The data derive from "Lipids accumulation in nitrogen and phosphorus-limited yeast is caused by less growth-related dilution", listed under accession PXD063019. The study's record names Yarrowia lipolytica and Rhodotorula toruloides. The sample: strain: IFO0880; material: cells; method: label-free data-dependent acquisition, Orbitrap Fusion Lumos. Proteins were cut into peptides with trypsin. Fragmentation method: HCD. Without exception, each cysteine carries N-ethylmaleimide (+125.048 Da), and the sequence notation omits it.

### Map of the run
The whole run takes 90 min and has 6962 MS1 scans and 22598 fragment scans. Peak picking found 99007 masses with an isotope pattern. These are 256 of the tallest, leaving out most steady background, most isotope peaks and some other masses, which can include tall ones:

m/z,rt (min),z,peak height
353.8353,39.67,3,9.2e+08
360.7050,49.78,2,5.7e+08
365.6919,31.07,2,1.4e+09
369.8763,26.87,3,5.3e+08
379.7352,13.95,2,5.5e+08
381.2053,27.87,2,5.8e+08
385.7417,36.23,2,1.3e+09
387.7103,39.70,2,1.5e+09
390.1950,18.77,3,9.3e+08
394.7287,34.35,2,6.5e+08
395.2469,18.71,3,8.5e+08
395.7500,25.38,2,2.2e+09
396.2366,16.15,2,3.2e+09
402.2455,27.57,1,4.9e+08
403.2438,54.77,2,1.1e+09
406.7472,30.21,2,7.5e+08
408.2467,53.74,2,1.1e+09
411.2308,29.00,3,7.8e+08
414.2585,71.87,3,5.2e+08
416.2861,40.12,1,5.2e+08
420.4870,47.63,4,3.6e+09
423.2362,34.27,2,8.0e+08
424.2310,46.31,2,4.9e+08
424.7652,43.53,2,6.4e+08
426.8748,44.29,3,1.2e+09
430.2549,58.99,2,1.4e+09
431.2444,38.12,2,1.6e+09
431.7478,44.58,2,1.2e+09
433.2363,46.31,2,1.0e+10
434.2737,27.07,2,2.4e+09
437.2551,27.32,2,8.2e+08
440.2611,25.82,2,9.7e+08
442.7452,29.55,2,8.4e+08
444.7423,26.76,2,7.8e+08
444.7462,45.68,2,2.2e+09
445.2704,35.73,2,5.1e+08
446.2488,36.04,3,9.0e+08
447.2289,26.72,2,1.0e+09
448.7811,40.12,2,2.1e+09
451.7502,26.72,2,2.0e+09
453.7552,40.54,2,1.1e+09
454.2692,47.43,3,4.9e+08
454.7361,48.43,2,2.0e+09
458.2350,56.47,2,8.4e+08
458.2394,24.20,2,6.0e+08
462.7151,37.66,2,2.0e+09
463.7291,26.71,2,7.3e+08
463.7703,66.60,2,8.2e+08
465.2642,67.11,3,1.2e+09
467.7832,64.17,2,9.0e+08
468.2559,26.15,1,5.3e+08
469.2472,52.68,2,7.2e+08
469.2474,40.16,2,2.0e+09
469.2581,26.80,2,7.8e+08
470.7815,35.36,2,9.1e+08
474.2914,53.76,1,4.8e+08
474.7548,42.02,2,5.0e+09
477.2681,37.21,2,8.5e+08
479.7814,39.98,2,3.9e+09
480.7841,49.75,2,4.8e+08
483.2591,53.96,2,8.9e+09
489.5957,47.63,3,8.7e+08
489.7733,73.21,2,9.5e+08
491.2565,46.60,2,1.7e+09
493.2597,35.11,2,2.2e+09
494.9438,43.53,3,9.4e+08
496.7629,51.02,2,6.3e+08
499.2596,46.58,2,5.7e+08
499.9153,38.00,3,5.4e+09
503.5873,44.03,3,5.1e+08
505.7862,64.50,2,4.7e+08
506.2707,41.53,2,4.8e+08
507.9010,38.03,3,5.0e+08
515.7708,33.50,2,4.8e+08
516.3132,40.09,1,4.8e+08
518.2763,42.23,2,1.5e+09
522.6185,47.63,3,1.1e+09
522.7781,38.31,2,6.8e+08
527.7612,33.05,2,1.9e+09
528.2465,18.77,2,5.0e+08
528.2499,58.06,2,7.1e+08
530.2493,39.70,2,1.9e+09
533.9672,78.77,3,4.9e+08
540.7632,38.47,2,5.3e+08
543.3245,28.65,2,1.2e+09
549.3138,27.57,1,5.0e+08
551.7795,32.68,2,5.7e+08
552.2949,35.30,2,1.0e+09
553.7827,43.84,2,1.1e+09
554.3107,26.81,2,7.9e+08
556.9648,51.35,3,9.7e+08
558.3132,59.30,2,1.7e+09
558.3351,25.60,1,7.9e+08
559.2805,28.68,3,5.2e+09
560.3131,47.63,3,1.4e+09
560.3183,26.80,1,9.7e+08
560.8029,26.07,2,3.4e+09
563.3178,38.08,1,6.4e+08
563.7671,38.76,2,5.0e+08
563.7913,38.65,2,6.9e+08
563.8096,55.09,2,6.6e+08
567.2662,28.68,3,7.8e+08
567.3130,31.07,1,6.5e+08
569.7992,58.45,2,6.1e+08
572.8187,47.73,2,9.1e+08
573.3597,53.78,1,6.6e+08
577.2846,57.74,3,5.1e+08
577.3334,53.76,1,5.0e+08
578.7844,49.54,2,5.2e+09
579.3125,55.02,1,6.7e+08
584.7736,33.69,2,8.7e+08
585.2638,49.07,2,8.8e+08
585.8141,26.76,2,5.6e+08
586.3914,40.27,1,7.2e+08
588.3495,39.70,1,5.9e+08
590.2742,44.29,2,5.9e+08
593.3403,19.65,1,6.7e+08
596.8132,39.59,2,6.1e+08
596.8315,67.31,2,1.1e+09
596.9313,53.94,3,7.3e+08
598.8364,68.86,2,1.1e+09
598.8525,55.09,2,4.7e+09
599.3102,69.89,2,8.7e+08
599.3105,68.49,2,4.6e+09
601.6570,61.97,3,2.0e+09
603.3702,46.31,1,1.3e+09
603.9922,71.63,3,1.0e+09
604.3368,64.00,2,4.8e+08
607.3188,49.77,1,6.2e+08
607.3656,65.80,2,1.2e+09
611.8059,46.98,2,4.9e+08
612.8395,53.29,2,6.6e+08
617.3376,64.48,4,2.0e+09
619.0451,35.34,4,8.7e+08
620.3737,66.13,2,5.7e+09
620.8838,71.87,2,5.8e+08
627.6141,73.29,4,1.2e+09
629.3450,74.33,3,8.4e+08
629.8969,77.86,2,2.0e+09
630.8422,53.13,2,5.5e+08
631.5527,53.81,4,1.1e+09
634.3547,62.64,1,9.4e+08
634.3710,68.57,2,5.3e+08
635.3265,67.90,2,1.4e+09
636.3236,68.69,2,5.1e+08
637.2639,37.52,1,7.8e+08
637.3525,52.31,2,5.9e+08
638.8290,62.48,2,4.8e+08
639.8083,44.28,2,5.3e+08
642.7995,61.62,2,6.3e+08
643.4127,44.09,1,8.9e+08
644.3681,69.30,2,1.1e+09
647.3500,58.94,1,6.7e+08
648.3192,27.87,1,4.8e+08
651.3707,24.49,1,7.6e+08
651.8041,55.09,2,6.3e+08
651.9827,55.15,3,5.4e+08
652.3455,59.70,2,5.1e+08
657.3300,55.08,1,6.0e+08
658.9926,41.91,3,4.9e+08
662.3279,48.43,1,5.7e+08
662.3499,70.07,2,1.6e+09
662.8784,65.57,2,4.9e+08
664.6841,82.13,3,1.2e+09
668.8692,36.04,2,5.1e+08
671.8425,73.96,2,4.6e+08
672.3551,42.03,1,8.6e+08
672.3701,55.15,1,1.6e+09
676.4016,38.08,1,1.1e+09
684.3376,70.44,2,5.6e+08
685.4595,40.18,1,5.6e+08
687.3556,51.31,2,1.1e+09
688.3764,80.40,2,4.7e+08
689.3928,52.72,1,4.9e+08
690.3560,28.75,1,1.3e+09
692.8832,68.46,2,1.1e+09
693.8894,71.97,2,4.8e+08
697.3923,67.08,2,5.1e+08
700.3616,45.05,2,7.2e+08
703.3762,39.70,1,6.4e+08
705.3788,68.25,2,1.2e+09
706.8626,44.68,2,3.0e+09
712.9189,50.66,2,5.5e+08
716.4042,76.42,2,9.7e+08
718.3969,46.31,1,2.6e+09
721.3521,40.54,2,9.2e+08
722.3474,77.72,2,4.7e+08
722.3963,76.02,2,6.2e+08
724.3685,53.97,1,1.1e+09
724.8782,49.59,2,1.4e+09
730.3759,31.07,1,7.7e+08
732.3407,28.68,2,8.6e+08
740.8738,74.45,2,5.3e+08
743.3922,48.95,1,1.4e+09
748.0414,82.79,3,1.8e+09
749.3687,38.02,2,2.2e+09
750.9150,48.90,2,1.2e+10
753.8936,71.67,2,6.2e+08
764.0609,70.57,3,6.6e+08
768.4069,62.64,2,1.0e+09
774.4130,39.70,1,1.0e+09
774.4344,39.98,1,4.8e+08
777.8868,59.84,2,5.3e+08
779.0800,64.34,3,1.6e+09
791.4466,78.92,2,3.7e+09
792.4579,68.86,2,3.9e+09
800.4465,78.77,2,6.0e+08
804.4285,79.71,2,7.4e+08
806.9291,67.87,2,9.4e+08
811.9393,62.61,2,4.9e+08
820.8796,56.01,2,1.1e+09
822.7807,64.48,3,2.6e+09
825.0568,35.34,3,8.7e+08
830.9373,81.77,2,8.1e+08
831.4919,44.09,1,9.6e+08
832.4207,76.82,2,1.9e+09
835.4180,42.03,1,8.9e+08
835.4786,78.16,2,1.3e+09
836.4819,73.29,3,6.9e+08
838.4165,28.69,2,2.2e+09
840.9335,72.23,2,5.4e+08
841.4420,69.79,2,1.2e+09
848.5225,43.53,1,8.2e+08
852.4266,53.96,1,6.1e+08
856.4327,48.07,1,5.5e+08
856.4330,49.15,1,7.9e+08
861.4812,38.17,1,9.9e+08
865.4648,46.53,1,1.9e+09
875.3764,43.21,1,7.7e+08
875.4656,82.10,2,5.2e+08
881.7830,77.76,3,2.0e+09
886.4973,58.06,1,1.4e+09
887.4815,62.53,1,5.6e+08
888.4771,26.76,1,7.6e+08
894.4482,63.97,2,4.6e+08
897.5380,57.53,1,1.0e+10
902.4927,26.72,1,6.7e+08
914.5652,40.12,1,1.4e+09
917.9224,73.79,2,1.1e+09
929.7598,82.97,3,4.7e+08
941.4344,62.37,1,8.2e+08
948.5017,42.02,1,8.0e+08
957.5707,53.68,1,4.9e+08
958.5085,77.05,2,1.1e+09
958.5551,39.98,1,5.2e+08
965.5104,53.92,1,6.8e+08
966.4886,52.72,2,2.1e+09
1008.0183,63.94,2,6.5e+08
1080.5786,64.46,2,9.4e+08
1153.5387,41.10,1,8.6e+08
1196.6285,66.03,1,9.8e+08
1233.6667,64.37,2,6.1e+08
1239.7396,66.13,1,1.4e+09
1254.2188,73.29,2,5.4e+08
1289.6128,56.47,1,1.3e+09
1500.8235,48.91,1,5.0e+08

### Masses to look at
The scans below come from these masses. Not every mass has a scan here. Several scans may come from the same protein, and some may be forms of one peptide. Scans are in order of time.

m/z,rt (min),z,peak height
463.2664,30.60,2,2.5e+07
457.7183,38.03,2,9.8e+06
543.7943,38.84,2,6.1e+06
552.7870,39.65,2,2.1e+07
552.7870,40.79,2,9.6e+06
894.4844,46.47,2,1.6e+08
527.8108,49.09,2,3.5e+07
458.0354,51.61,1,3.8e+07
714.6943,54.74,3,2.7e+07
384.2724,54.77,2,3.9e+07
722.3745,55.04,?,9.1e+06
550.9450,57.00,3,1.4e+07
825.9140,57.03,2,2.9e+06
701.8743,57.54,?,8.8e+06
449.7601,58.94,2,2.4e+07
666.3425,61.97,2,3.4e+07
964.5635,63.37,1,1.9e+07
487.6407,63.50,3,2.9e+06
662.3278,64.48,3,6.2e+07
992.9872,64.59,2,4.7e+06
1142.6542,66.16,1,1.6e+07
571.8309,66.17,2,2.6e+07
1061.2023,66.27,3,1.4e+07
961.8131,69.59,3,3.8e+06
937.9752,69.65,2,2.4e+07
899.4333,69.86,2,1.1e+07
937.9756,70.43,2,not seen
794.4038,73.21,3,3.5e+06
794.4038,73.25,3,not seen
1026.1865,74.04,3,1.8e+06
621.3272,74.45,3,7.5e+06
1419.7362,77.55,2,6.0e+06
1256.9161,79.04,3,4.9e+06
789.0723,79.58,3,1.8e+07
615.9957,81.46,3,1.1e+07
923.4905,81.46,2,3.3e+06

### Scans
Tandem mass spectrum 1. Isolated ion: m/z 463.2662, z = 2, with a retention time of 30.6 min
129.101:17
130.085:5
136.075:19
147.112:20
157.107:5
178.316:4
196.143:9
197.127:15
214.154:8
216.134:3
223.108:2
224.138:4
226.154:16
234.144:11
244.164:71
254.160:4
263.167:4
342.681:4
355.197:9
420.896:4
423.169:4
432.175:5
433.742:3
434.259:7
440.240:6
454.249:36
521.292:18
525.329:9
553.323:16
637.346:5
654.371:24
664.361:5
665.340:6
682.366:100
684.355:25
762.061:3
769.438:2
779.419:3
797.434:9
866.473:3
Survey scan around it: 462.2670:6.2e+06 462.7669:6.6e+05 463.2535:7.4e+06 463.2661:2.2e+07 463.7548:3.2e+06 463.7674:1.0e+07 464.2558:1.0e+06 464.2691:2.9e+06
Assignments: 147.112 y1 +K, 244.164 y2 +P, 254.160 b2 +RP, 440.240 b3 +W, 553.323 b4 +I, 682.366 b5 +E, 779.419 b6 +P, 129.101 y1-H2O, 130.085 y1-NH3, 226.154 y2-H2O, 355.197 y3-H2O, 664.361 b5-H2O, 665.340 b5-NH3, 525.329 a4, 654.371 a5
Putative IDs:
#1 RPWIEPK | secure

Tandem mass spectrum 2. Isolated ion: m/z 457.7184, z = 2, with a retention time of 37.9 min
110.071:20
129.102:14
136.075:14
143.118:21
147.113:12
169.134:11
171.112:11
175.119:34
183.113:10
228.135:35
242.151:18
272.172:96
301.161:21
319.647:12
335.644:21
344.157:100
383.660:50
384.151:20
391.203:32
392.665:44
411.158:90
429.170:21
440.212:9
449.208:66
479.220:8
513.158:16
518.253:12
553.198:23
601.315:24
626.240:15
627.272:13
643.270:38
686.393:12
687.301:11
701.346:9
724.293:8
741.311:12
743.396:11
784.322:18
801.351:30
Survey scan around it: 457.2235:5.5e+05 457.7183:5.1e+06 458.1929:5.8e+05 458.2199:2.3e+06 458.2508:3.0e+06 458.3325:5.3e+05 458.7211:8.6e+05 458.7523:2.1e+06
Assignments: 175.119 y1 +R, 272.172 y2 +P, 411.158 y3 +D(al), 687.301 y5 +YI, 344.157 y5 2+, 801.351 y6 +N, 228.135 b2 +IN, 391.203 b3 +Y, 643.270 b5 +ID(al), 335.644 y5-NH3 2+, 784.322 y6-NH3, 392.665 y6-NH3 2+, 626.240 b5-NH3, 449.208 p-NH3 2+, 136.075 immonium Y
Putative IDs:
#1 INYIDPR plus an aluminium ion in place of three protons (+23.958 Da), site not determined | probable

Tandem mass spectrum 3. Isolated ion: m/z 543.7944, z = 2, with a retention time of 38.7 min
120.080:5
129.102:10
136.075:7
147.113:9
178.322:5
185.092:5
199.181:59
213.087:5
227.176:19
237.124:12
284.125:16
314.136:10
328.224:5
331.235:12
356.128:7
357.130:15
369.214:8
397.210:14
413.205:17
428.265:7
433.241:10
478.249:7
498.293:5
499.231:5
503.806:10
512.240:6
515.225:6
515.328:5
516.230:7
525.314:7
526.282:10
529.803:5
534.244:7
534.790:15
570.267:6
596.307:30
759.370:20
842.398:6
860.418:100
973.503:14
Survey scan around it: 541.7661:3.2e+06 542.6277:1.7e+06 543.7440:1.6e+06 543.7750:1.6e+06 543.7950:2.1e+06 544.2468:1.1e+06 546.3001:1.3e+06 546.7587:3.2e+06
Assignments: 147.113 y1 +K, 433.241 y4 +GTQ, 596.307 y5 +Y, 759.370 y6 +Y, 860.418 y7 +T, 973.503 y8 +L, 227.176 b2 +LL, 328.224 b3 +T, 129.102 y1-H2O, 478.249 y8-H2O 2+, 199.181 a2, 534.790 p-H2O 2+, 136.075 immonium Y
Putative IDs:
#1 LLTYYGTQK | secure

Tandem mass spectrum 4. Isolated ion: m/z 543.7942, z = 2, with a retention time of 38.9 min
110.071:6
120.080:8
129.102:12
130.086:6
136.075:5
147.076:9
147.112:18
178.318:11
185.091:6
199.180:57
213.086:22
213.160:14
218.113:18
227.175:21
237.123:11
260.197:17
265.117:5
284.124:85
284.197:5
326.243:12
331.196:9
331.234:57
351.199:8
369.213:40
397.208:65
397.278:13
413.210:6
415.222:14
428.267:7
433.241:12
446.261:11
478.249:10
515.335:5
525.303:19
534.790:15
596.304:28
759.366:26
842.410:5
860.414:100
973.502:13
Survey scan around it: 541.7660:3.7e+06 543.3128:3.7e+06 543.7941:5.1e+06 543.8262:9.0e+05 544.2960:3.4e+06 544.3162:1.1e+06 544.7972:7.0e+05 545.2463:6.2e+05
The same precursor as scan 3 and at about the same time. The peaks in common include that scan's b2, y1, y4, y5, y6, y7 and y8.
Assignments: 147.112 y1 +K, 433.241 y4 +GTQ, 596.304 y5 +Y, 759.366 y6 +Y, 860.414 y7 +T, 973.502 y8 +L, 227.175 b2 +LL, 129.102 y1-H2O, 130.086 y1-NH3, 842.410 y7-H2O, 478.249 y8-H2O 2+, 199.180 a2, 534.790 p-H2O 2+, 237.123 TY-CO internal, 265.117 TY internal, 136.075 immonium Y
Putative IDs:
#1 LLTYYGTQK | secure

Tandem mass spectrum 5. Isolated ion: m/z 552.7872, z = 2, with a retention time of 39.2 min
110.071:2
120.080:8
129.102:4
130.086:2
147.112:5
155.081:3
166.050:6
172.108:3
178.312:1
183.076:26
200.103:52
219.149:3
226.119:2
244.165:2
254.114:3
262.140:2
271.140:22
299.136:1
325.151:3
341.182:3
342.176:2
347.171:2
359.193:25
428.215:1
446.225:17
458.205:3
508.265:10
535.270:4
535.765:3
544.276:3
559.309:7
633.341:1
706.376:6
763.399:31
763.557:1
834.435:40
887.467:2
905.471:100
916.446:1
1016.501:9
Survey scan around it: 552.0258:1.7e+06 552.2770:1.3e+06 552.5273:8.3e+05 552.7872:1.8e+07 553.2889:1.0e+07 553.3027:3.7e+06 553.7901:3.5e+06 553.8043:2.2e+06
Assignments: 147.112 y1 +K, 262.140 y2 +D, 359.193 y3 +P, 446.225 y4 +S, 559.309 y5 +L, 706.376 y6 +F, 763.399 y7 +G, 834.435 y8 +A, 905.471 y9 +A, 200.103 b2 +AQ, 271.140 b3 +A, 342.176 b4 +A, 129.102 y1-H2O, 130.086 y1-NH3, 341.182 y3-H2O, 428.215 y4-H2O, 887.467 y9-H2O, 1016.501 y10-NH3, 508.265 y10-H2O 2+, 183.076 b2-NH3, 254.114 b3-NH3, 325.151 b4-NH3, 172.108 a2, 544.276 p-NH3 2+, 347.171 AAGF internal, 120.080 immonium F
Putative IDs:
#1 AQAAGFLSPDK | secure

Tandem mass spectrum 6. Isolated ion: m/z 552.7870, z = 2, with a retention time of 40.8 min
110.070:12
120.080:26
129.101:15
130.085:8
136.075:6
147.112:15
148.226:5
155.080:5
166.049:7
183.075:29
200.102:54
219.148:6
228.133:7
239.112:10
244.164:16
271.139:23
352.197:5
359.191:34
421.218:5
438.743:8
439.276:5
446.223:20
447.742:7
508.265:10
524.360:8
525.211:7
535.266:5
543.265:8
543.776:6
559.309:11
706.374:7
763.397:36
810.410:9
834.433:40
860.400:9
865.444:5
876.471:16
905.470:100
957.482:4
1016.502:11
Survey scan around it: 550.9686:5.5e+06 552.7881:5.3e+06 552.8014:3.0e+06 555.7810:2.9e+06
The same precursor as scan 5, but 2 min later. Recurring here: that scan's y1, y3, y4, y5, y6, y7, y8 and y9.
Assignments: 147.112 y1 +K, 359.191 y3 +PD, 446.223 y4 +S, 559.309 y5 +L, 706.374 y6 +F, 763.397 y7 +G, 834.433 y8 +A, 905.470 y9 +A, 200.102 b2 +AQ, 271.139 b3 +A, 129.101 y1-H2O, 130.085 y1-NH3, 1016.502 y10-NH3, 508.265 y10-H2O 2+, 183.075 b2-NH3, 543.776 p-H2O 2+, 120.080 immonium F
Putative IDs:
#1 AQAAGFLSPDK | secure

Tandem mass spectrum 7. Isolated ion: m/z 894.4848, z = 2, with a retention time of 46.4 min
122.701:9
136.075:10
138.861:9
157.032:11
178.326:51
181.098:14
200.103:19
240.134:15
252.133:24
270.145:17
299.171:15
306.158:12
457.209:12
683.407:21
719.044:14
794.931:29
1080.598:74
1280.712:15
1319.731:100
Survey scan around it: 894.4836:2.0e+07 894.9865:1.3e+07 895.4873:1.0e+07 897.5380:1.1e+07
Assignments: 683.407 y7, 1080.598 y12, 1319.731 y15 +PAA, 794.931 y18 2+ +PTA, 200.103 b2 +AQ, 240.134 APA internal, 252.133 PTA-H2O internal, 270.145 PTA internal
Putative IDs:
#1 AQPTAPAAPAASAPLPSAAK | uncertain

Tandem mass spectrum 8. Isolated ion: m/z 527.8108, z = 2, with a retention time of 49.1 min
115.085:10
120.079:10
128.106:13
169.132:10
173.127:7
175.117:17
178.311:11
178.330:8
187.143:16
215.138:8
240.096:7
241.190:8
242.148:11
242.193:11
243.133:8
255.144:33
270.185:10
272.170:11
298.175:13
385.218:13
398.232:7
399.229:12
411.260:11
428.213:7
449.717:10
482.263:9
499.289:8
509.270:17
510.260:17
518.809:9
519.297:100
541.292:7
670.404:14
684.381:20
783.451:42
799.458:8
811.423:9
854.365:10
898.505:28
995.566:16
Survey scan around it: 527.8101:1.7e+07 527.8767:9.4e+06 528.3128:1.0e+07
Assignments: 175.117 y1 +R, 272.170 y2 +P, 670.404 y5 +WLV, 799.458 y6 +E, 898.505 y7 +V, 385.218 b3 +RVE, 684.381 b5 +WL, 783.451 b6 +V, 255.144 y2-NH3, 518.809 p-H2O 2+, 519.297 p-NH3 2+
Putative IDs:
#1 RVEWLVPR | secure

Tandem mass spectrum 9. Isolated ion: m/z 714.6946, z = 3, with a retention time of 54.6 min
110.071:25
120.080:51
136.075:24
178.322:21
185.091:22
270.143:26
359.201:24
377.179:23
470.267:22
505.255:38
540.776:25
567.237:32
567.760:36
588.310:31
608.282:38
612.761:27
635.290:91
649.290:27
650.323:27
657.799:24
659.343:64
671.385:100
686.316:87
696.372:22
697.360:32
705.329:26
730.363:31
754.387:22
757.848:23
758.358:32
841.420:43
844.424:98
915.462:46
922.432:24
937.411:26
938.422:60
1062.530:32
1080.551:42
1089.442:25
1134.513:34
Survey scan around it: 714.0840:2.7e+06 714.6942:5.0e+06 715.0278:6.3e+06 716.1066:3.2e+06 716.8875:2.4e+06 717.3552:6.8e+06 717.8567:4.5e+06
Assignments: 359.201 y3 +SPR, 588.310 y5 +QT, 659.343 y6 +A, 844.424 y8 +NA, 915.462 y9 +A, 1062.530 y10 +F, 730.363 y15 2+, 185.091 b2 +SP, 754.387 b7, 841.420 b8 +S, 505.255 b10 2+ +PA, 1080.551 b11 +A, 540.776 b11 2+, 110.071 immonium H, 120.080 immonium F, 136.075 immonium Y
Putative IDs:
#1 SPHYVVASPAAFANAAQTSPR | secure

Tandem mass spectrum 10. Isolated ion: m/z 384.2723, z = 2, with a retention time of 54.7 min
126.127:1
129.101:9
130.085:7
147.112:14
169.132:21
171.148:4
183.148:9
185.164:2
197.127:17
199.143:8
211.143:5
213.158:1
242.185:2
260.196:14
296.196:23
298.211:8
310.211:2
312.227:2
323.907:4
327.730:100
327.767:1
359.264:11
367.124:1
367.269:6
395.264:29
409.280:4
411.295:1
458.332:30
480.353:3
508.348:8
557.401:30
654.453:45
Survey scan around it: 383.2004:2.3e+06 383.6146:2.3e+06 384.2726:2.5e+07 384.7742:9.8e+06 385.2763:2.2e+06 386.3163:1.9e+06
Assignments: 147.112 y1 +K, 260.196 y2 +I, 359.264 y3 +V, 458.332 y4 +V, 557.401 y5 +V, 654.453 y6 +P, 327.730 y6 2+, 211.143 b2 +LP, 310.211 b3 +V, 409.280 b4 +V, 508.348 b5 +V, 129.101 y1-H2O, 130.085 y1-NH3, 242.185 y2-H2O, 183.148 a2, 480.353 a5, 169.132 PV-CO internal, 171.148 VV-CO internal, 185.164 VI-CO internal, 197.127 PV internal, 199.143 VV internal, 213.158 VI internal, 296.196 PVV internal, 298.211 VVV internal, 312.227 VVI internal, 395.264 PVVV internal, 411.295 VVVI internal
Putative IDs:
#1 LPVVVIK | secure

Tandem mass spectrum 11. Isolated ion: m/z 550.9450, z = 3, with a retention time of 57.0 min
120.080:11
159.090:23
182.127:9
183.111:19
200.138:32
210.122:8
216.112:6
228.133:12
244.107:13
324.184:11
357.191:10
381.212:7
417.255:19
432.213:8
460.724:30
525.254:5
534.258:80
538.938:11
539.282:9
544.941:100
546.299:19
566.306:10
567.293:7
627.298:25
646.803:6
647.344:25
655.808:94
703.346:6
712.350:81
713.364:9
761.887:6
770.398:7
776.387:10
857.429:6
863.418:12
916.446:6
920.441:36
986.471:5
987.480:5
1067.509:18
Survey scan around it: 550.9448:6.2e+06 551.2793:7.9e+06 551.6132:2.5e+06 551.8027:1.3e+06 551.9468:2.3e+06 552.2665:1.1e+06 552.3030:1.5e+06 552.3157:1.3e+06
Assignments: 417.255 y4, 546.299 y5 +E, 647.344 y6 +T, 776.387 y7 +E, 863.418 y8 +S, 432.213 y8 2+, 920.441 y9 +G, 460.724 y9 2+, 1067.509 y10 +F, 534.258 y10 2+, 627.298 y11 2+ +W, 655.808 y12 2+ +G, 712.350 y13 2+ +L, 761.887 y14 2+ +V, 228.133 b2 +QV, 525.254 y10-H2O 2+, 646.803 y12-H2O 2+, 703.346 y13-H2O 2+, 210.122 b2-H2O, 381.212 b4-NH3, 566.306 b5-H2O, 567.293 b5-NH3, 770.398 b7-H2O, 857.429 b8-H2O, 986.471 b9-H2O, 200.138 a2, 544.941 p-H2O 3+, 216.112 GW-CO internal, 244.107 GW internal, 357.191 LGW internal, 120.080 immonium F, 159.090 immonium W, 987.480 b9-H2O iso1
Putative IDs:
#1 QVLGWFGSETEGGRK | secure

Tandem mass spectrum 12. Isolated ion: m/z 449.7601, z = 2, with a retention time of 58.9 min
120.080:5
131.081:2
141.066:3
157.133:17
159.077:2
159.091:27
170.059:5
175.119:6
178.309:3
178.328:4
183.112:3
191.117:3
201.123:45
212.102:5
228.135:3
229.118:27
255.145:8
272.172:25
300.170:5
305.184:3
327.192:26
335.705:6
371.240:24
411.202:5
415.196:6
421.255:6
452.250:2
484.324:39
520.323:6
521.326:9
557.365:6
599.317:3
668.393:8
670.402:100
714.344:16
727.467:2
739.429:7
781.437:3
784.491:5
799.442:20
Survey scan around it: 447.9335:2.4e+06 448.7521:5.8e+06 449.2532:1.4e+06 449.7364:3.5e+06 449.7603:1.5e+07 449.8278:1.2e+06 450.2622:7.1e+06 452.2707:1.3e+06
Against scan 8, this peptide measures about 156.10 Da lighter. The peaks in common include that scan's y1, y2, y5 and y6. Moved by the same mass: that scan's b3 to 229.118 (b2 here).
Assignments: 175.119 y1 +R, 272.172 y2 +P, 371.240 y3 +V, 484.324 y4 +L, 670.402 y5 +W, 335.705 y5 2+, 799.442 y6 +E, 229.118 b2 +VE, 415.196 b3 +W, 255.145 y2-NH3, 327.192 y5-NH3 2+, 781.437 y6-H2O, 201.123 a2, 300.170 WL internal, 159.091 immonium W
Putative IDs:
#1 VEWLVPR | secure
Probably mixed in: AIDFFTGK, 2+, precursor 449.74. Ions: 305.184 y3, 452.250 y4, 599.317 y5, 714.344 y6

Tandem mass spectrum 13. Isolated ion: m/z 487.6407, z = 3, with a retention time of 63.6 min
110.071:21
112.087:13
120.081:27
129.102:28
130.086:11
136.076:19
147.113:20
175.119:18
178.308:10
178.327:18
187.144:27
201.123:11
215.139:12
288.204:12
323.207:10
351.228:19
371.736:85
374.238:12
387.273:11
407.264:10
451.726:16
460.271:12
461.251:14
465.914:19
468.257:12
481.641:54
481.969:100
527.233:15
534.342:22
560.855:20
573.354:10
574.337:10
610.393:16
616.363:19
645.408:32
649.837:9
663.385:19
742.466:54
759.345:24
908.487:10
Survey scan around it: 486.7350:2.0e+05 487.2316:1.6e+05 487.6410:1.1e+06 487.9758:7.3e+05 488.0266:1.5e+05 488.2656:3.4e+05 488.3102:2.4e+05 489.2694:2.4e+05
Assignments: 175.119 y1 +R, 288.204 y2 +L, 645.408 y5 +PFL, 323.207 y5 2+, 742.466 y6 +P, 371.736 y6 2+, 560.855 y9 2+ +HLK, 374.238 y9 3+, 610.393 y10 2+ +V, 407.264 y10 3+, 460.271 b4-H2O, 461.251 b4-NH3, 573.354 b5-H2O, 574.337 b5-NH3, 351.228 b6-H2O 2+, 481.641 p-H2O 3+, 481.969 p-NH3 3+, 110.071 immonium H, 112.087 immonium R-NH3, 120.081 immonium F
Putative IDs:
#1 QIVHLKPPFLLR | secure

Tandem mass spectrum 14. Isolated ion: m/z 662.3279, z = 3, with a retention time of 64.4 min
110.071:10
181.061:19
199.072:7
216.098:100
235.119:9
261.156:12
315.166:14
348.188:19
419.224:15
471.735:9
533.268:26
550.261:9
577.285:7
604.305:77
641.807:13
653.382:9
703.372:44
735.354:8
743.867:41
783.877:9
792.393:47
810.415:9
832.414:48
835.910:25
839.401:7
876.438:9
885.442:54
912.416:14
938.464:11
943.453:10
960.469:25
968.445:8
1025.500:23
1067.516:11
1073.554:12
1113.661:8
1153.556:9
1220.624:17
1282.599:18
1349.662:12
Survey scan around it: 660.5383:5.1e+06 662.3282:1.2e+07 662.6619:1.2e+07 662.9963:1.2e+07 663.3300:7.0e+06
Assignments: 261.156 y3 +GGK, 348.188 y4 +S, 419.224 y5 +A, 533.268 y6 +N, 604.305 y7 +A, 703.372 y8 +V, 832.414 y9 +E, 960.469 y10 +Q, 1073.554 y11 +L, 1220.624 y12 +F, 1349.662 y13 +E, 743.867 y14 2+ +H, 792.393 y15 2+ +P, 835.910 y16 2+ +S, 885.442 y17 2+ +V, 216.098 b2 +SQ, 315.166 b3 +V, 912.416 b8, 1025.500 b9 +L, 1153.556 b10 +Q, 577.285 b10 2+, 1282.599 b11 +E, 641.807 b11 2+, 783.877 b14 2+ +VAN, 943.453 y10-NH3, 471.735 y10-H2O 2+, 735.354 y14-NH3 2+, 876.438 y17-H2O 2+, 199.072 b2-NH3, 235.119 PH internal, 110.071 immonium H
Putative IDs:
#1 SQVSPHEFLQEVANASGGK | secure

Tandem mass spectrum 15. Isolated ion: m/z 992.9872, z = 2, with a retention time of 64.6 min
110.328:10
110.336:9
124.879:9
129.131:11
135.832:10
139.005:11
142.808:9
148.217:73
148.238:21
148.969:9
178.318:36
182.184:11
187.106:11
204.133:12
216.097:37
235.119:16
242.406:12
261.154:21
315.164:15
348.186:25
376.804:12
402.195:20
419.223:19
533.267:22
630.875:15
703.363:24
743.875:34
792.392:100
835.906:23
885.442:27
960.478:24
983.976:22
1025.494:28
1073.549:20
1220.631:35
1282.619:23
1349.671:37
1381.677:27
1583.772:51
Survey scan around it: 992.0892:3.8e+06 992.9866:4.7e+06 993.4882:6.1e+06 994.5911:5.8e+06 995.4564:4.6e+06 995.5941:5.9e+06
Same neutral mass as scan 14, in a different charge state and at about the same time. Recurring here: scan 14's y10, y11, y12, y13, y14 2+, y15 2+, y16 2+ and y17 2+.
Assignments: 204.133 y2 +GK, 261.154 y3 +G, 348.186 y4 +S, 419.223 y5 +A, 533.267 y6 +N, 703.363 y8 +VA, 960.478 y10 +QE, 1073.549 y11 +L, 1220.631 y12 +F, 1349.671 y13 +E, 743.875 y14 2+ +H, 1583.772 y15 +P, 792.392 y15 2+, 835.906 y16 2+ +S, 885.442 y17 2+ +V, 216.097 b2 +SQ, 315.164 b3 +V, 402.195 b4 +S, 1025.494 b9, 1282.619 b11 +QE, 1381.677 b12 +V, 187.106 y2-NH3, 983.976 p-H2O 2+, 235.119 PH internal
Putative IDs:
#1 SQVSPHEFLQEVANASGGK | secure

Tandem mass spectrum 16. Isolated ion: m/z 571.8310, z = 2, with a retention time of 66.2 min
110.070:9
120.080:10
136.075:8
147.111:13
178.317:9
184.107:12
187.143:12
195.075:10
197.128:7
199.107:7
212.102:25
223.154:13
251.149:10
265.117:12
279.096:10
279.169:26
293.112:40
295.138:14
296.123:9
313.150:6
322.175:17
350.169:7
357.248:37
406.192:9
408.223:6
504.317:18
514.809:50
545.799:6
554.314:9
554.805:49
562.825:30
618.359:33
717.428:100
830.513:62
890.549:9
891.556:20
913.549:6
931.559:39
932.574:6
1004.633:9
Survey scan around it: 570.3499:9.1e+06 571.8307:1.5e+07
Assignments: 147.111 y1 +K, 357.248 y3 +PL, 504.317 y4 +F, 618.359 y5 +N, 717.428 y6 +V, 830.513 y7 +I, 931.559 y8 +T, 514.809 y9 2+ +P, 212.102 b2 +NP, 313.150 b3 +T, 913.549 y8-H2O, 195.075 b2-NH3, 295.138 b3-H2O, 296.123 b3-NH3, 408.223 b4-H2O, 184.107 a2, 562.825 p-H2O 2+, 199.107 PT internal, 120.080 immonium F
Putative IDs:
#1 NPTIVNFPLK | secure

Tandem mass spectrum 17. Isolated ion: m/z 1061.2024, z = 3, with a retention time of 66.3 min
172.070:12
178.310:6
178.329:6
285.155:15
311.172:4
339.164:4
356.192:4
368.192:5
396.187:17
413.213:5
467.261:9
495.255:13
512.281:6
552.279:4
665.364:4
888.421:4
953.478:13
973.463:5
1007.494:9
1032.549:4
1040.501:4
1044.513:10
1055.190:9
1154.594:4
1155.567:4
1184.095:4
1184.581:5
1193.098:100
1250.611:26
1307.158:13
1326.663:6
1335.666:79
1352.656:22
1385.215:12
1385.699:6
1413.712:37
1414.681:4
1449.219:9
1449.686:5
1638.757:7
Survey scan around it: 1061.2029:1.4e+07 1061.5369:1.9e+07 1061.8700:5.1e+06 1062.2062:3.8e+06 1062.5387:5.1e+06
Assignments: 953.478 y11, 1040.501 y12 +S, 1352.656 y16, 1638.757 y20, 888.421 y21 2+ +H, 973.463 y23 2+ +GL, 1044.513 y25 2+ +AA, 1193.098 y28 2+ +PSI, 1250.611 y29 2+ +D, 1307.158 y30 2+ +L, 1335.666 y31 2+ +G, 1385.215 y32 2+ +V, 1413.712 y33 2+ +G, 1449.219 y34 2+ +A, 172.070 b2 +GN, 285.155 b3 +L, 356.192 b4 +A, 413.213 b5 +G, 512.281 b6 +V, 1184.095 y28-H2O 2+, 1184.581 y28-NH3 2+, 1326.663 y31-H2O 2+, 339.164 b4-NH3, 396.187 b5-NH3, 495.255 b6-NH3, 552.279 b7-NH3, 665.364 b8-NH3, 1154.594 b27-H2O 2+, 1055.190 p-H2O 3+
Putative IDs:
#1 GNLAGVGLDPSIAAGLHGAGTPGASSPGGAGSPAPSR | probable

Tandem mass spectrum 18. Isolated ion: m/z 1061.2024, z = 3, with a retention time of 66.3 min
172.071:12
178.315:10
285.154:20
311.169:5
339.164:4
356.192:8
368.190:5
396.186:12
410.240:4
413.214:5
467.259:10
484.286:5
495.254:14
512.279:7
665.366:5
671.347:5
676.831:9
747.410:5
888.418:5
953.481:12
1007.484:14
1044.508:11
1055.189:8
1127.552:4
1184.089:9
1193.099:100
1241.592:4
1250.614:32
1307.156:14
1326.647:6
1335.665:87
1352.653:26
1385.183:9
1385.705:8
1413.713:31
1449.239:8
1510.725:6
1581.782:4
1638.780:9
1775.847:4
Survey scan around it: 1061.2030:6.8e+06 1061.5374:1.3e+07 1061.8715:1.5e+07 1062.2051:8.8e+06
The same precursor as scan 17 and at about the same time. Shared peaks include scan 17's y21 2+, y25 2+, y28 2+, y29 2+, y30 2+, y31 2+, y33 2+ and y34 2+.
Assignments: 671.347 y7, 953.481 y11, 1127.552 y13 +SS, 1352.653 y16 +PGA, 676.831 y16 2+, 1510.725 y18 +GT, 1638.780 y20 +GA, 1775.847 y21 +H, 888.418 y21 2+, 1044.508 y25 2+, 1193.099 y28 2+ +PSI, 1250.614 y29 2+ +D, 1307.156 y30 2+ +L, 1335.665 y31 2+ +G, 1385.183 y32 2+ +V, 1413.713 y33 2+ +G, 1449.239 y34 2+ +A, 172.071 b2 +GN, 285.154 b3 +L, 356.192 b4 +A, 413.214 b5 +G, 512.279 b6 +V, 1184.089 y28-H2O 2+, 1241.592 y29-H2O 2+, 1326.647 y31-H2O 2+, 339.164 b4-NH3, 396.186 b5-NH3, 495.254 b6-NH3, 665.366 b8-NH3, 484.286 a6, 1055.189 p-H2O 3+
Putative IDs:
#1 GNLAGVGLDPSIAAGLHGAGTPGASSPGGAGSPAPSR | probable

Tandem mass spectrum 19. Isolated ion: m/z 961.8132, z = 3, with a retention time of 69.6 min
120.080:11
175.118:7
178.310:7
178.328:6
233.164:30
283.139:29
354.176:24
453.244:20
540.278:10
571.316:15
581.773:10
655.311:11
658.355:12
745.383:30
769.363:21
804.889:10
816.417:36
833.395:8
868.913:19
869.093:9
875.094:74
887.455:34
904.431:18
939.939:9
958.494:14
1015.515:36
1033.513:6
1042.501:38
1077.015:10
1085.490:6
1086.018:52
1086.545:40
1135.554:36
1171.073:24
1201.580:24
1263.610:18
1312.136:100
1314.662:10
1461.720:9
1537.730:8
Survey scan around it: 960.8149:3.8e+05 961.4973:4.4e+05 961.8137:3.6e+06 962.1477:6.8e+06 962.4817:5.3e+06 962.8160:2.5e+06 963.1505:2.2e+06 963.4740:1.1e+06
Assignments: 175.118 y1 +R, 571.316 y5, 658.355 y6 +S, 745.383 y7 +S, 816.417 y8 +A, 887.455 y9 +A, 958.494 y10 +A, 1015.515 y11 +G, 1086.545 y12 +A, 1201.580 y13 +D, 1314.662 y14 +L, 1461.720 y15 +F, 1042.501 y21 2+, 1086.018 y22 2+ +S, 1135.554 y23 2+ +V, 1171.073 y24 2+ +A, 1263.610 y26 2+ +GQ, 1312.136 y27 2+ +P, 875.094 y27 3+, 1077.015 y22-H2O 2+, 233.164 a2, 283.139 PGQ internal, 354.176 PGQA internal, 453.244 PGQAV internal, 540.278 PGQAVS internal, 120.080 immonium F
Putative IDs:
#1 FIPGQAVSPTGTHEFLDAGAAASSPLADR | secure

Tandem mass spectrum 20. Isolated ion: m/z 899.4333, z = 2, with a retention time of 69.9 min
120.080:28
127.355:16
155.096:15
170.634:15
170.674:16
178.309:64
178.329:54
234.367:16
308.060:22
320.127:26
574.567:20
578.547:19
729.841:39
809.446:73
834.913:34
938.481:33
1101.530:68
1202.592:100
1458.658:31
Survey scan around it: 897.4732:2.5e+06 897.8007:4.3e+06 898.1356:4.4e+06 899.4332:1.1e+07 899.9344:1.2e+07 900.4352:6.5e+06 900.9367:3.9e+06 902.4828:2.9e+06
Assignments: 809.446 y7, 938.481 y8 +E, 1101.530 y9 +Y, 1202.592 y10 +T, 320.127 b3 +GDF, 120.080 immonium F
Putative IDs:
#1 GDFYITYEPVGHMLR | uncertain
#2 GDFYLTYEPVGHMLR | outside chance

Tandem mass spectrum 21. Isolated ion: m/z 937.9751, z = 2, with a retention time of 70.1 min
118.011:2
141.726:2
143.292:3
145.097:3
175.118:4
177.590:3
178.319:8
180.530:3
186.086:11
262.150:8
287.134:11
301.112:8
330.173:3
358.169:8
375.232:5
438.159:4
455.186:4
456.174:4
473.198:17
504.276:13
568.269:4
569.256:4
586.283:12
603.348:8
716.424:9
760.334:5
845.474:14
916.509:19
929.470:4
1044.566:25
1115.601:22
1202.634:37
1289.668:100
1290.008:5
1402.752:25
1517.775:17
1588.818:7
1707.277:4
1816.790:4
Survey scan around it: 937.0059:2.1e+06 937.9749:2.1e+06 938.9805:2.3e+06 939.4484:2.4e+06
Assignments: 175.118 y1 +R, 262.150 y2 +S, 375.232 y3 +L, 504.276 y4 +E, 603.348 y5 +V, 716.424 y6 +L, 845.474 y7 +E, 916.509 y8 +A, 1044.566 y9 +Q, 1115.601 y10 +A, 1202.634 y11 +S, 1289.668 y12 +S, 1402.752 y13 +I, 1517.775 y14 +D, 1588.818 y15 +A, 287.134 b3 +TAN, 358.169 b4 +A, 473.198 b5 +D, 586.283 b6 +I, 455.186 b5-H2O, 456.174 b5-NH3, 568.269 b6-H2O, 569.256 b6-NH3, 145.097 a2, 929.470 p-NH3 2+, 186.086 AN internal, 301.112 NAD internal
Putative IDs:
#1 TANADISSAQAELVELSR | secure

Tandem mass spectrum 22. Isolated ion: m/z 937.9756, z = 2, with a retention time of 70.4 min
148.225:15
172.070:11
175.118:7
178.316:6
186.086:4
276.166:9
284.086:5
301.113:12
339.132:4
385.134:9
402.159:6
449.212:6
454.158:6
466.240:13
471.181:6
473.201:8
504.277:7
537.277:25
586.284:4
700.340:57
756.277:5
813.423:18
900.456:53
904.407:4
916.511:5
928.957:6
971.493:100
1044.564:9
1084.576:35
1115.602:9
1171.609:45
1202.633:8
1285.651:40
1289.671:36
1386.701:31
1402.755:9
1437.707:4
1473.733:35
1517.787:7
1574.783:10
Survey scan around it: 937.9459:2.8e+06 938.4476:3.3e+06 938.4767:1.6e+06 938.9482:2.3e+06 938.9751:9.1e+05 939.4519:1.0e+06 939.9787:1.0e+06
Same precursor as scan 21 and at about the same time. Recurring here: that scan's y4, y8, y9, y10, y11, y12, y13 and y14.
Assignments: 175.118 y1 +R, 504.277 y4 +ELS, 916.511 y8, 1044.564 y9 +Q, 1115.602 y10 +A, 1202.633 y11 +S, 1289.671 y12 +S, 1402.755 y13 +I, 1517.787 y14 +D, 473.201 b5, 586.284 b6 +I
Putative IDs:
#1 TANADISSAQAELVELSR | secure

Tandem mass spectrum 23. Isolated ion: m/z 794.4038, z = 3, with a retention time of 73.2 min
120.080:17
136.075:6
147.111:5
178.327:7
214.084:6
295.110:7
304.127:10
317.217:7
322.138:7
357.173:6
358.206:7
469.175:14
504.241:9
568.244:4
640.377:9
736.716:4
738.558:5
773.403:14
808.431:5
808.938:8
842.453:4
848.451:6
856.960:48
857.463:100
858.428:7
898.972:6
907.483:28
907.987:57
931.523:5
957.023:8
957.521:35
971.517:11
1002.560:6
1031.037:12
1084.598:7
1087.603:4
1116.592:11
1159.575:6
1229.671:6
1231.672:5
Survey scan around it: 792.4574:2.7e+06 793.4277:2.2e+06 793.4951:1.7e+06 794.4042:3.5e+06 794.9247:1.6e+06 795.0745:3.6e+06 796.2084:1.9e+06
Assignments: 147.111 y1 +K, 317.217 y3 +GL, 931.523 y8, 1002.560 y9 +A, 1116.592 y10 +N, 1229.671 y11 +I, 808.431 y15 2+, 856.960 y16 2+ +P, 907.483 y17 2+ +T, 957.023 y18 2+ +V, 322.138 b3 +SSF, 469.175 b4 +M(ox), 568.244 b5 +V, 848.451 y16-NH3 2+, 898.972 y17-NH3 2+, 304.127 b3-H2O, 504.241 b5-CH4SO, 120.080 immonium F, 808.938 y15 2+ iso1, 907.987 y17 2+ iso1
Putative IDs:
#1 SSFM(ox)VTPGSELINATIERDGLK | secure

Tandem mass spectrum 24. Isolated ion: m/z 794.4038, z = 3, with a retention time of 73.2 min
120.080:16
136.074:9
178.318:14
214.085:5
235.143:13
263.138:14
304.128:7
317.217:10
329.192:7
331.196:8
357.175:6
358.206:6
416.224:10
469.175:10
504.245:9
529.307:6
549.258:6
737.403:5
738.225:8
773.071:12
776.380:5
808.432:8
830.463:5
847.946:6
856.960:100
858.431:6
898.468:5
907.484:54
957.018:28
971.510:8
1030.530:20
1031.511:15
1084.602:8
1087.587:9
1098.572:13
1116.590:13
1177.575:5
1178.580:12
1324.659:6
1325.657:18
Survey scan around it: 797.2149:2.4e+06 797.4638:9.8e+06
Same precursor as scan 23 and at about the same time. Recurring here: that scan's b4, y3, y10, y15 2+, y16 2+, y17 2+ and y18 2+.
Assignments: 317.217 y3 +GLK, 830.463 y7, 1116.590 y10 +NAT, 808.432 y15 2+, 856.960 y16 2+ +P, 907.484 y17 2+ +T, 957.018 y18 2+ +V, 1030.530 y19 2+ +M(ox), 469.175 b4, 847.946 y16-H2O 2+, 898.468 y17-H2O 2+, 304.128 b3-H2O, 504.245 b5-CH4SO, 773.071 p-CH4SO 3+, 120.080 immonium F
Putative IDs:
#1 SSFM(ox)VTPGSELINATIERDGLK | probable

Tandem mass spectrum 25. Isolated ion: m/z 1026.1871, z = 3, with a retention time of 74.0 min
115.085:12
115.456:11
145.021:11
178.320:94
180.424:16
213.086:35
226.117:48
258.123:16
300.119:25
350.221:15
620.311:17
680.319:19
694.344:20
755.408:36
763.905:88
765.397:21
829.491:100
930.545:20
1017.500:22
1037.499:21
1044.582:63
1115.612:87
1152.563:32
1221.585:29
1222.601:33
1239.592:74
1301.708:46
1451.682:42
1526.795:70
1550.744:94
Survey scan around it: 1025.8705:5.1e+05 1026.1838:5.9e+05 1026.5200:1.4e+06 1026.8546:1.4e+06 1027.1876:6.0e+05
Assignments: 829.491 y7, 930.545 y8 +T, 1044.582 y9 +N, 1115.612 y10 +A, 1301.708 y11 +W, 1526.795 y13 +PQ, 763.905 y13 2+, 694.344 b7, 765.397 b8 +A, 1152.563 b12, 1239.592 b13 +S, 620.311 b13 2+, 1451.682 b15 +PD, 1550.744 b16 +V, 755.408 y13-NH3 2+, 1221.585 b13-H2O, 213.086 PD internal, 226.117 PQ internal, 258.123 WA internal, 300.119 SPD internal
Putative IDs:
#1 SDVAALHASQTASPDVPQWANTPAPLIYR | probable

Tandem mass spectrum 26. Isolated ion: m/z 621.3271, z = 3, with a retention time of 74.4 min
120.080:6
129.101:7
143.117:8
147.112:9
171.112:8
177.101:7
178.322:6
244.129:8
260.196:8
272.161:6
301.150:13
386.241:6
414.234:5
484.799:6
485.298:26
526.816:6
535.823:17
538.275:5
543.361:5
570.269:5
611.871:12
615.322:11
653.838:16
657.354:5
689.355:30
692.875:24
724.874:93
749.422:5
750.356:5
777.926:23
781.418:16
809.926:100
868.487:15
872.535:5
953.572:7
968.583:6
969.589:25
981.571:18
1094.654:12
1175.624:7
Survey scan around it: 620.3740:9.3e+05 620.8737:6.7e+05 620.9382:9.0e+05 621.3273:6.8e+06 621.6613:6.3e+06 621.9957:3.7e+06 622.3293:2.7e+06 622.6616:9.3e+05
Assignments: 147.112 y1 +K, 538.275 y4 +LMM(ox), 750.356 y6 +PD, 1175.624 y10, 653.838 y11 2+ +M, 689.355 y12 2+ +A, 724.874 y13 2+ +A, 781.418 y14 2+ +I, 809.926 y15 2+ +G, 244.129 b3 +SGV, 301.150 b4 +G, 414.234 b5 +I, 129.101 y1-H2O, 657.354 y12-CH4SO 2+, 692.875 y13-CH4SO 2+, 749.422 y14-CH4SO 2+, 777.926 y15-CH4SO 2+, 386.241 a5, 615.322 p-H2O 3+, 143.117 GI-CO internal, 171.112 GI internal
Putative IDs:
#1 SGVGIAAMGVLRPDLMM(ox)K | uncertain
#2 SGVGIAAMGVLRPDLM(ox)MK | uncertain

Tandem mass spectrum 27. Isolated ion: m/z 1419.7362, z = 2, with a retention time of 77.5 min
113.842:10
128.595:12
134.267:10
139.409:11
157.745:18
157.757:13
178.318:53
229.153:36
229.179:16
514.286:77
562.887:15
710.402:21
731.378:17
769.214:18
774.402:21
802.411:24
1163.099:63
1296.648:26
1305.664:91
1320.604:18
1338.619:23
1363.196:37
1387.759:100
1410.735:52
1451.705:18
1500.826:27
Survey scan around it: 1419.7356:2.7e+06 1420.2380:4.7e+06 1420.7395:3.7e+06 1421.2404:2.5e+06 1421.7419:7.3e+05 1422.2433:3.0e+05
Assignments: 229.153 y2 +PL, 514.286 y5 +PST, 710.402 y7 +PV, 1387.759 y13, 1500.826 y14 +L, 1363.196 y26 2+, 731.378 b7, 802.411 b8 +A, 1338.619 b13, 1451.705 b14 +L, 1163.099 b22 2+, 1305.664 b25 2+ +PST, 1320.604 b13-H2O, 1296.648 b25-H2O 2+, 1410.735 p-H2O 2+
Putative IDs:
#1 LPQSGFTAGNTTYLPRPTPEPVPSTPL | probable

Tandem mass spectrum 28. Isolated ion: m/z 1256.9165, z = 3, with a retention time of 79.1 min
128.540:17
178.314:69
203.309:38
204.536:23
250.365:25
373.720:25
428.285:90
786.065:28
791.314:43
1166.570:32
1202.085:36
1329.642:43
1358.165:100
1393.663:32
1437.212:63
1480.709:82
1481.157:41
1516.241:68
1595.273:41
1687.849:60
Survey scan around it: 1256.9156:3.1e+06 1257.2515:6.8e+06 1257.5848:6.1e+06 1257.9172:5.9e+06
Assignments: 428.285 y4, 1166.570 y23 2+, 1202.085 y24 2+ +A, 1329.642 y27 2+ +PSA, 1358.165 y28 2+ +G, 1393.663 y29 2+ +A, 1437.212 y30 2+ +S, 1480.709 y31 2+ +S, 1516.241 y32 2+ +A, 1595.273 y34 2+ +GT, 791.314 b8-H2O
Putative IDs:
#1 TFSDEGTASSAGPSAASGSFAHSGPGTFVNAWDSVPAIK | probable

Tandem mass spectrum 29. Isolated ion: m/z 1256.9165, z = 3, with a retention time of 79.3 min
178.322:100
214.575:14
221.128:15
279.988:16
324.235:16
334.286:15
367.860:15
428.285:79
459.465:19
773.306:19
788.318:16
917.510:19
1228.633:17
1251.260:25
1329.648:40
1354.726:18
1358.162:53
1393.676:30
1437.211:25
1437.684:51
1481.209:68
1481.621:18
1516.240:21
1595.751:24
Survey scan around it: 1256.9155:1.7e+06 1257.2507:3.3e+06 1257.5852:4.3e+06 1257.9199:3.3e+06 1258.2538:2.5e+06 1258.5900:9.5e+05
Same precursor as scan 28 and at about the same time. The peaks in common include that scan's y4, y27 2+, y28 2+, y29 2+, y30 2+ and y32 2+.
Assignments: 428.285 y4, 1329.648 y27 2+, 1358.162 y28 2+ +G, 1393.676 y29 2+ +A, 1437.211 y30 2+ +S, 1516.240 y32 2+ +AS, 221.128 a2, 1251.260 p-NH3 3+
Putative IDs:
#1 TFSDEGTASSAGPSAASGSFAHSGPGTFVNAWDSVPAIK | uncertain

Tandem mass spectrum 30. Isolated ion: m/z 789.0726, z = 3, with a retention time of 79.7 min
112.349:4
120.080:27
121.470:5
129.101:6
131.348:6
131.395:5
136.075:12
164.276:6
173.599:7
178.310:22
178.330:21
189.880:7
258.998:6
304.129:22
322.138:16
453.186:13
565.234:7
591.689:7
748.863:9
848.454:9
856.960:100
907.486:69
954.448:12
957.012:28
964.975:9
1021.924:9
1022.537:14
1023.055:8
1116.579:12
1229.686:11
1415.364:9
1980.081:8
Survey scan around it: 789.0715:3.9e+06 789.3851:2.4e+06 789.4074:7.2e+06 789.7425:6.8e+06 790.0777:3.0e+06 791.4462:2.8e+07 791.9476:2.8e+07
Against scan 23, this peptide measures about 15.99 Da lighter. Recurring here: scan 23's b3, y10, y11, y16 2+, y17 2+ and y18 2+. Shifted by that mass: that scan's b4 to 453.186.
Assignments: 1116.579 y10, 1229.686 y11 +I, 856.960 y16 2+, 907.486 y17 2+ +T, 957.012 y18 2+ +V, 1022.537 y19 2+ +M, 322.138 b3 +SSF, 453.186 b4 +M, 129.101 y1-H2O, 848.454 y16-NH3 2+, 304.129 b3-H2O, 120.080 immonium F
Putative IDs:
#1 SSFMVTPGSELINATIERDGLK | probable

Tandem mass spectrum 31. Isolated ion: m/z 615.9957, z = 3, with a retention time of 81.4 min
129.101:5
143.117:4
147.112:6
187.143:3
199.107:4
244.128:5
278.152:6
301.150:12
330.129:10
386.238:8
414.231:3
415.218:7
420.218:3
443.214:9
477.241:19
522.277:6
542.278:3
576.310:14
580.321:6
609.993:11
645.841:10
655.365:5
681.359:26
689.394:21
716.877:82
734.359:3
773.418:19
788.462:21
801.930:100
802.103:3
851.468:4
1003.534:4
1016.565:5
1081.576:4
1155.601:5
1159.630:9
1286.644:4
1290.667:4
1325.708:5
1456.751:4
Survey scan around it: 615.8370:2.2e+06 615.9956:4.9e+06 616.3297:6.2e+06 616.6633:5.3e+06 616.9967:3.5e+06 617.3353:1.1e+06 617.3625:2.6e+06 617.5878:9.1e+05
Assignments: 147.112 y1 +K, 278.152 y2 +M, 522.277 y4 +LM, 734.359 y6 +PD, 1003.534 y8 +LR, 1159.630 y10 +GV, 580.321 y10 2+, 1290.667 y11 +M, 645.841 y11 2+, 681.359 y12 2+ +A, 716.877 y13 2+ +A, 773.418 y14 2+ +I, 801.930 y15 2+ +G, 851.468 y16 2+ +V, 244.128 b3 +SGV, 301.150 b4 +G, 414.231 b5 +I, 129.101 y1-H2O, 386.238 a5, 609.993 p-H2O 3+
Putative IDs:
#1 SGVGIAAMGVLRPDLMMK | secure

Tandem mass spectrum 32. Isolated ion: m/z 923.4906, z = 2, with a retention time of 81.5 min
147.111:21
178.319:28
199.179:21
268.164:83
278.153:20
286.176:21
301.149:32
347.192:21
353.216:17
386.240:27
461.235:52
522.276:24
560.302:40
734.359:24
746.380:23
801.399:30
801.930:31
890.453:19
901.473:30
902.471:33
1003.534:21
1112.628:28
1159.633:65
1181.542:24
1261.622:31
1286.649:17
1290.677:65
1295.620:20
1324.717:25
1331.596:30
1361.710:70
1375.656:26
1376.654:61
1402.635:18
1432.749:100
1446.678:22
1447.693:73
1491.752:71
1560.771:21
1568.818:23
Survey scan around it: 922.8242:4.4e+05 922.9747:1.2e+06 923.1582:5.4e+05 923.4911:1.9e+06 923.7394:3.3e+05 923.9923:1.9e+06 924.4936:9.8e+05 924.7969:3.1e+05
The same neutral mass as scan 31, in a different charge state and at about the same time. Shared peaks include that scan's y1, y2, y4, y6, y8, y10, y11 and y15 2+.
Assignments: 147.111 y1 +K, 278.153 y2 +M, 522.276 y4 +LM, 734.359 y6 +PD, 890.453 y7 +R, 1003.534 y8 +L, 1159.633 y10 +GV, 1290.677 y11 +M, 1361.710 y12 +A, 1432.749 y13 +A, 801.930 y15 2+ +GI, 301.149 b4, 1112.628 b12, 1324.717 b14 +PD, 1568.818 b16 +LM
Putative IDs:
#1 SGVGIAAMGVLRPDLMMK | secure

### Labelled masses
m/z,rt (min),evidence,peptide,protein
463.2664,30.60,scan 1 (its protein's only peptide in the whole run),RPWIEPK,Uncharacterized protein (A0A0K3CMB3) (rests on one peptide)
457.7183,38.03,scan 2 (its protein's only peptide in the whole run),"INYIDPR plus an aluminium ion in place of three protons (+23.958 Da), site not determined",DNA topoisomerase I (A0A061B2D8) (rests on one peptide)
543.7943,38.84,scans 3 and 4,LLTYYGTQK,Helicase SWR1 (A0A2T0A5L7)
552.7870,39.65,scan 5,AQAAGFLSPDK,a variant or close relative of Aconitate hydratase (A0A511KJN2)
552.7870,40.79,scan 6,AQAAGFLSPDK,a variant or close relative of Aconitate hydratase (A0A511KJN2)
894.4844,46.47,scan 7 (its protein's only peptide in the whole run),AQPTAPAAPAASAPLPSAAK (uncertain),"Uncharacterized protein (A0A0K3CJG6), if the peptide is right (rests on one peptide)"
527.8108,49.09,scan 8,RVEWLVPR,Alpha-mannosidase (A0A0K3CRH4)
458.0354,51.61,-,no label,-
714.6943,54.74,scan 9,SPHYVVASPAAFANAAQTSPR,glycogenin glucosyltransferase (A0A0K3CE13)
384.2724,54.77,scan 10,LPVVVIK,Mitochondrial escape protein 2 (A0A0K3C9K6)
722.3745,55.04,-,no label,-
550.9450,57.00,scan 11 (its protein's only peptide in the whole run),QVLGWFGSETEGGRK,BY PROTMAP: gi|472582000|gb|EMS19708.1| sister chromatid cohesion protein [Rhodosporidium toruloides NP11] (A0A0K3C907) (rests on one peptide)
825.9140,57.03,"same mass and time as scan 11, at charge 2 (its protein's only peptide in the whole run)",QVLGWFGSETEGGRK,BY PROTMAP: gi|472582000|gb|EMS19708.1| sister chromatid cohesion protein [Rhodosporidium toruloides NP11] (A0A0K3C907) (rests on one peptide)
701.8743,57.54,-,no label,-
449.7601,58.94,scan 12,VEWLVPR,Alpha-mannosidase (A0A0K3CRH4)
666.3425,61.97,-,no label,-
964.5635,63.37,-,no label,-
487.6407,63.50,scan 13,QIVHLKPPFLLR,Helicase SWR1 (A0A2T0A5L7)
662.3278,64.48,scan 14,SQVSPHEFLQEVANASGGK,Spindle pole body protein (A0A2T0ABF9)
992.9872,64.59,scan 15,SQVSPHEFLQEVANASGGK,Spindle pole body protein (A0A2T0ABF9)
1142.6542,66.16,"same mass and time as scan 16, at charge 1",NPTIVNFPLK,Spindle pole body protein (A0A2T0ABF9)
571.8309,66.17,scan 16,NPTIVNFPLK,Spindle pole body protein (A0A2T0ABF9)
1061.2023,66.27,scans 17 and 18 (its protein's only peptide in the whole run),GNLAGVGLDPSIAAGLHGAGTPGASSPGGAGSPAPSR,Uncharacterized protein (A0A0K3CIT3) (rests on one peptide)
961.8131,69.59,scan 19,FIPGQAVSPTGTHEFLDAGAAASSPLADR,a variant or close relative of Aconitate hydratase (A0A511KJN2)
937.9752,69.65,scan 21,TANADISSAQAELVELSR,Mitochondrial escape protein 2 (A0A0K3C9K6)
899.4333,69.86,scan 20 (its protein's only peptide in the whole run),GDFYITYEPVGHMLR (I or L uncertain),3-dehydrosphinganine reductase (A0A0K3CLT1) (rests on one peptide)
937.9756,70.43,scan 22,TANADISSAQAELVELSR,Mitochondrial escape protein 2 (A0A0K3C9K6)
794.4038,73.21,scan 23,SSFM(ox)VTPGSELINATIERDGLK,Aconitate hydratase (A0A511KJN2)
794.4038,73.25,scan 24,SSFM(ox)VTPGSELINATIERDGLK,Aconitate hydratase (A0A511KJN2)
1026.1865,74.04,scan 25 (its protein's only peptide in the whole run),SDVAALHASQTASPDVPQWANTPAPLIYR,Uncharacterized protein (A0A2S9ZYH8) (rests on one peptide)
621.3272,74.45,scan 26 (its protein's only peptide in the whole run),SGVGIAAMGVLRPDLMM(ox)K (site uncertain),V-type proton ATPase proteolipid subunit (A0A061BCF8) (rests on one peptide)
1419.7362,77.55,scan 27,LPQSGFTAGNTTYLPRPTPEPVPSTPL,Aconitate hydratase (A0A511KJN2)
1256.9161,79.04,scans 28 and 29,TFSDEGTASSAGPSAASGSFAHSGPGTFVNAWDSVPAIK,glycogenin glucosyltransferase (A0A0K3CE13)
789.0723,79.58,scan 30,SSFMVTPGSELINATIERDGLK,Aconitate hydratase (A0A511KJN2)
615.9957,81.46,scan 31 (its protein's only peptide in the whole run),SGVGIAAMGVLRPDLMMK,V-type proton ATPase proteolipid subunit (A0A061BCF8) (rests on one peptide)
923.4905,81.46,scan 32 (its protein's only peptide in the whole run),SGVGIAAMGVLRPDLMMK,V-type proton ATPase proteolipid subunit (A0A061BCF8) (rests on one peptide)

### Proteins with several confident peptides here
- Scans 3, 4 and 13: 2 peptides of Helicase SWR1 (AAT19DRAFT_16067, A0A2T0A5L7). These scans cover residues 914-925 and 1005-1013 of its 1761 residues.
- Scans 5, 6, 19, 23, 24, 27 and 30: 4 peptides of Aconitate hydratase (Rt10032_c11g4609, A0A511KJN2) or of its close relatives.
- Scans 8 and 12: 2 peptides of Alpha-mannosidase (FGENESH: predicted gene_17.6, A0A0K3CRH4). These scans cover residues 152-159 of its 1145 residues.
- Scans 9 and 28: 2 peptides of glycogenin glucosyltransferase (FGENESH: predicted gene_5.218, A0A0K3CE13). These scans cover residues 463-501 and 720-740 of its 859 residues. Scan 29 may belong here too.
- Scans 10, 21 and 22: 2 peptides of Mitochondrial escape protein 2 (FGENESH: predicted gene_4.71, A0A0K3C9K6). These scans cover residues 1970-1976 and 2212-2229 of its 2286 residues.
- Scans 14, 15 and 16: 2 peptides of Spindle pole body protein (AAT19DRAFT_14361, A0A2T0ABF9). These scans cover residues 405-423 and 575-584 of its 717 residues.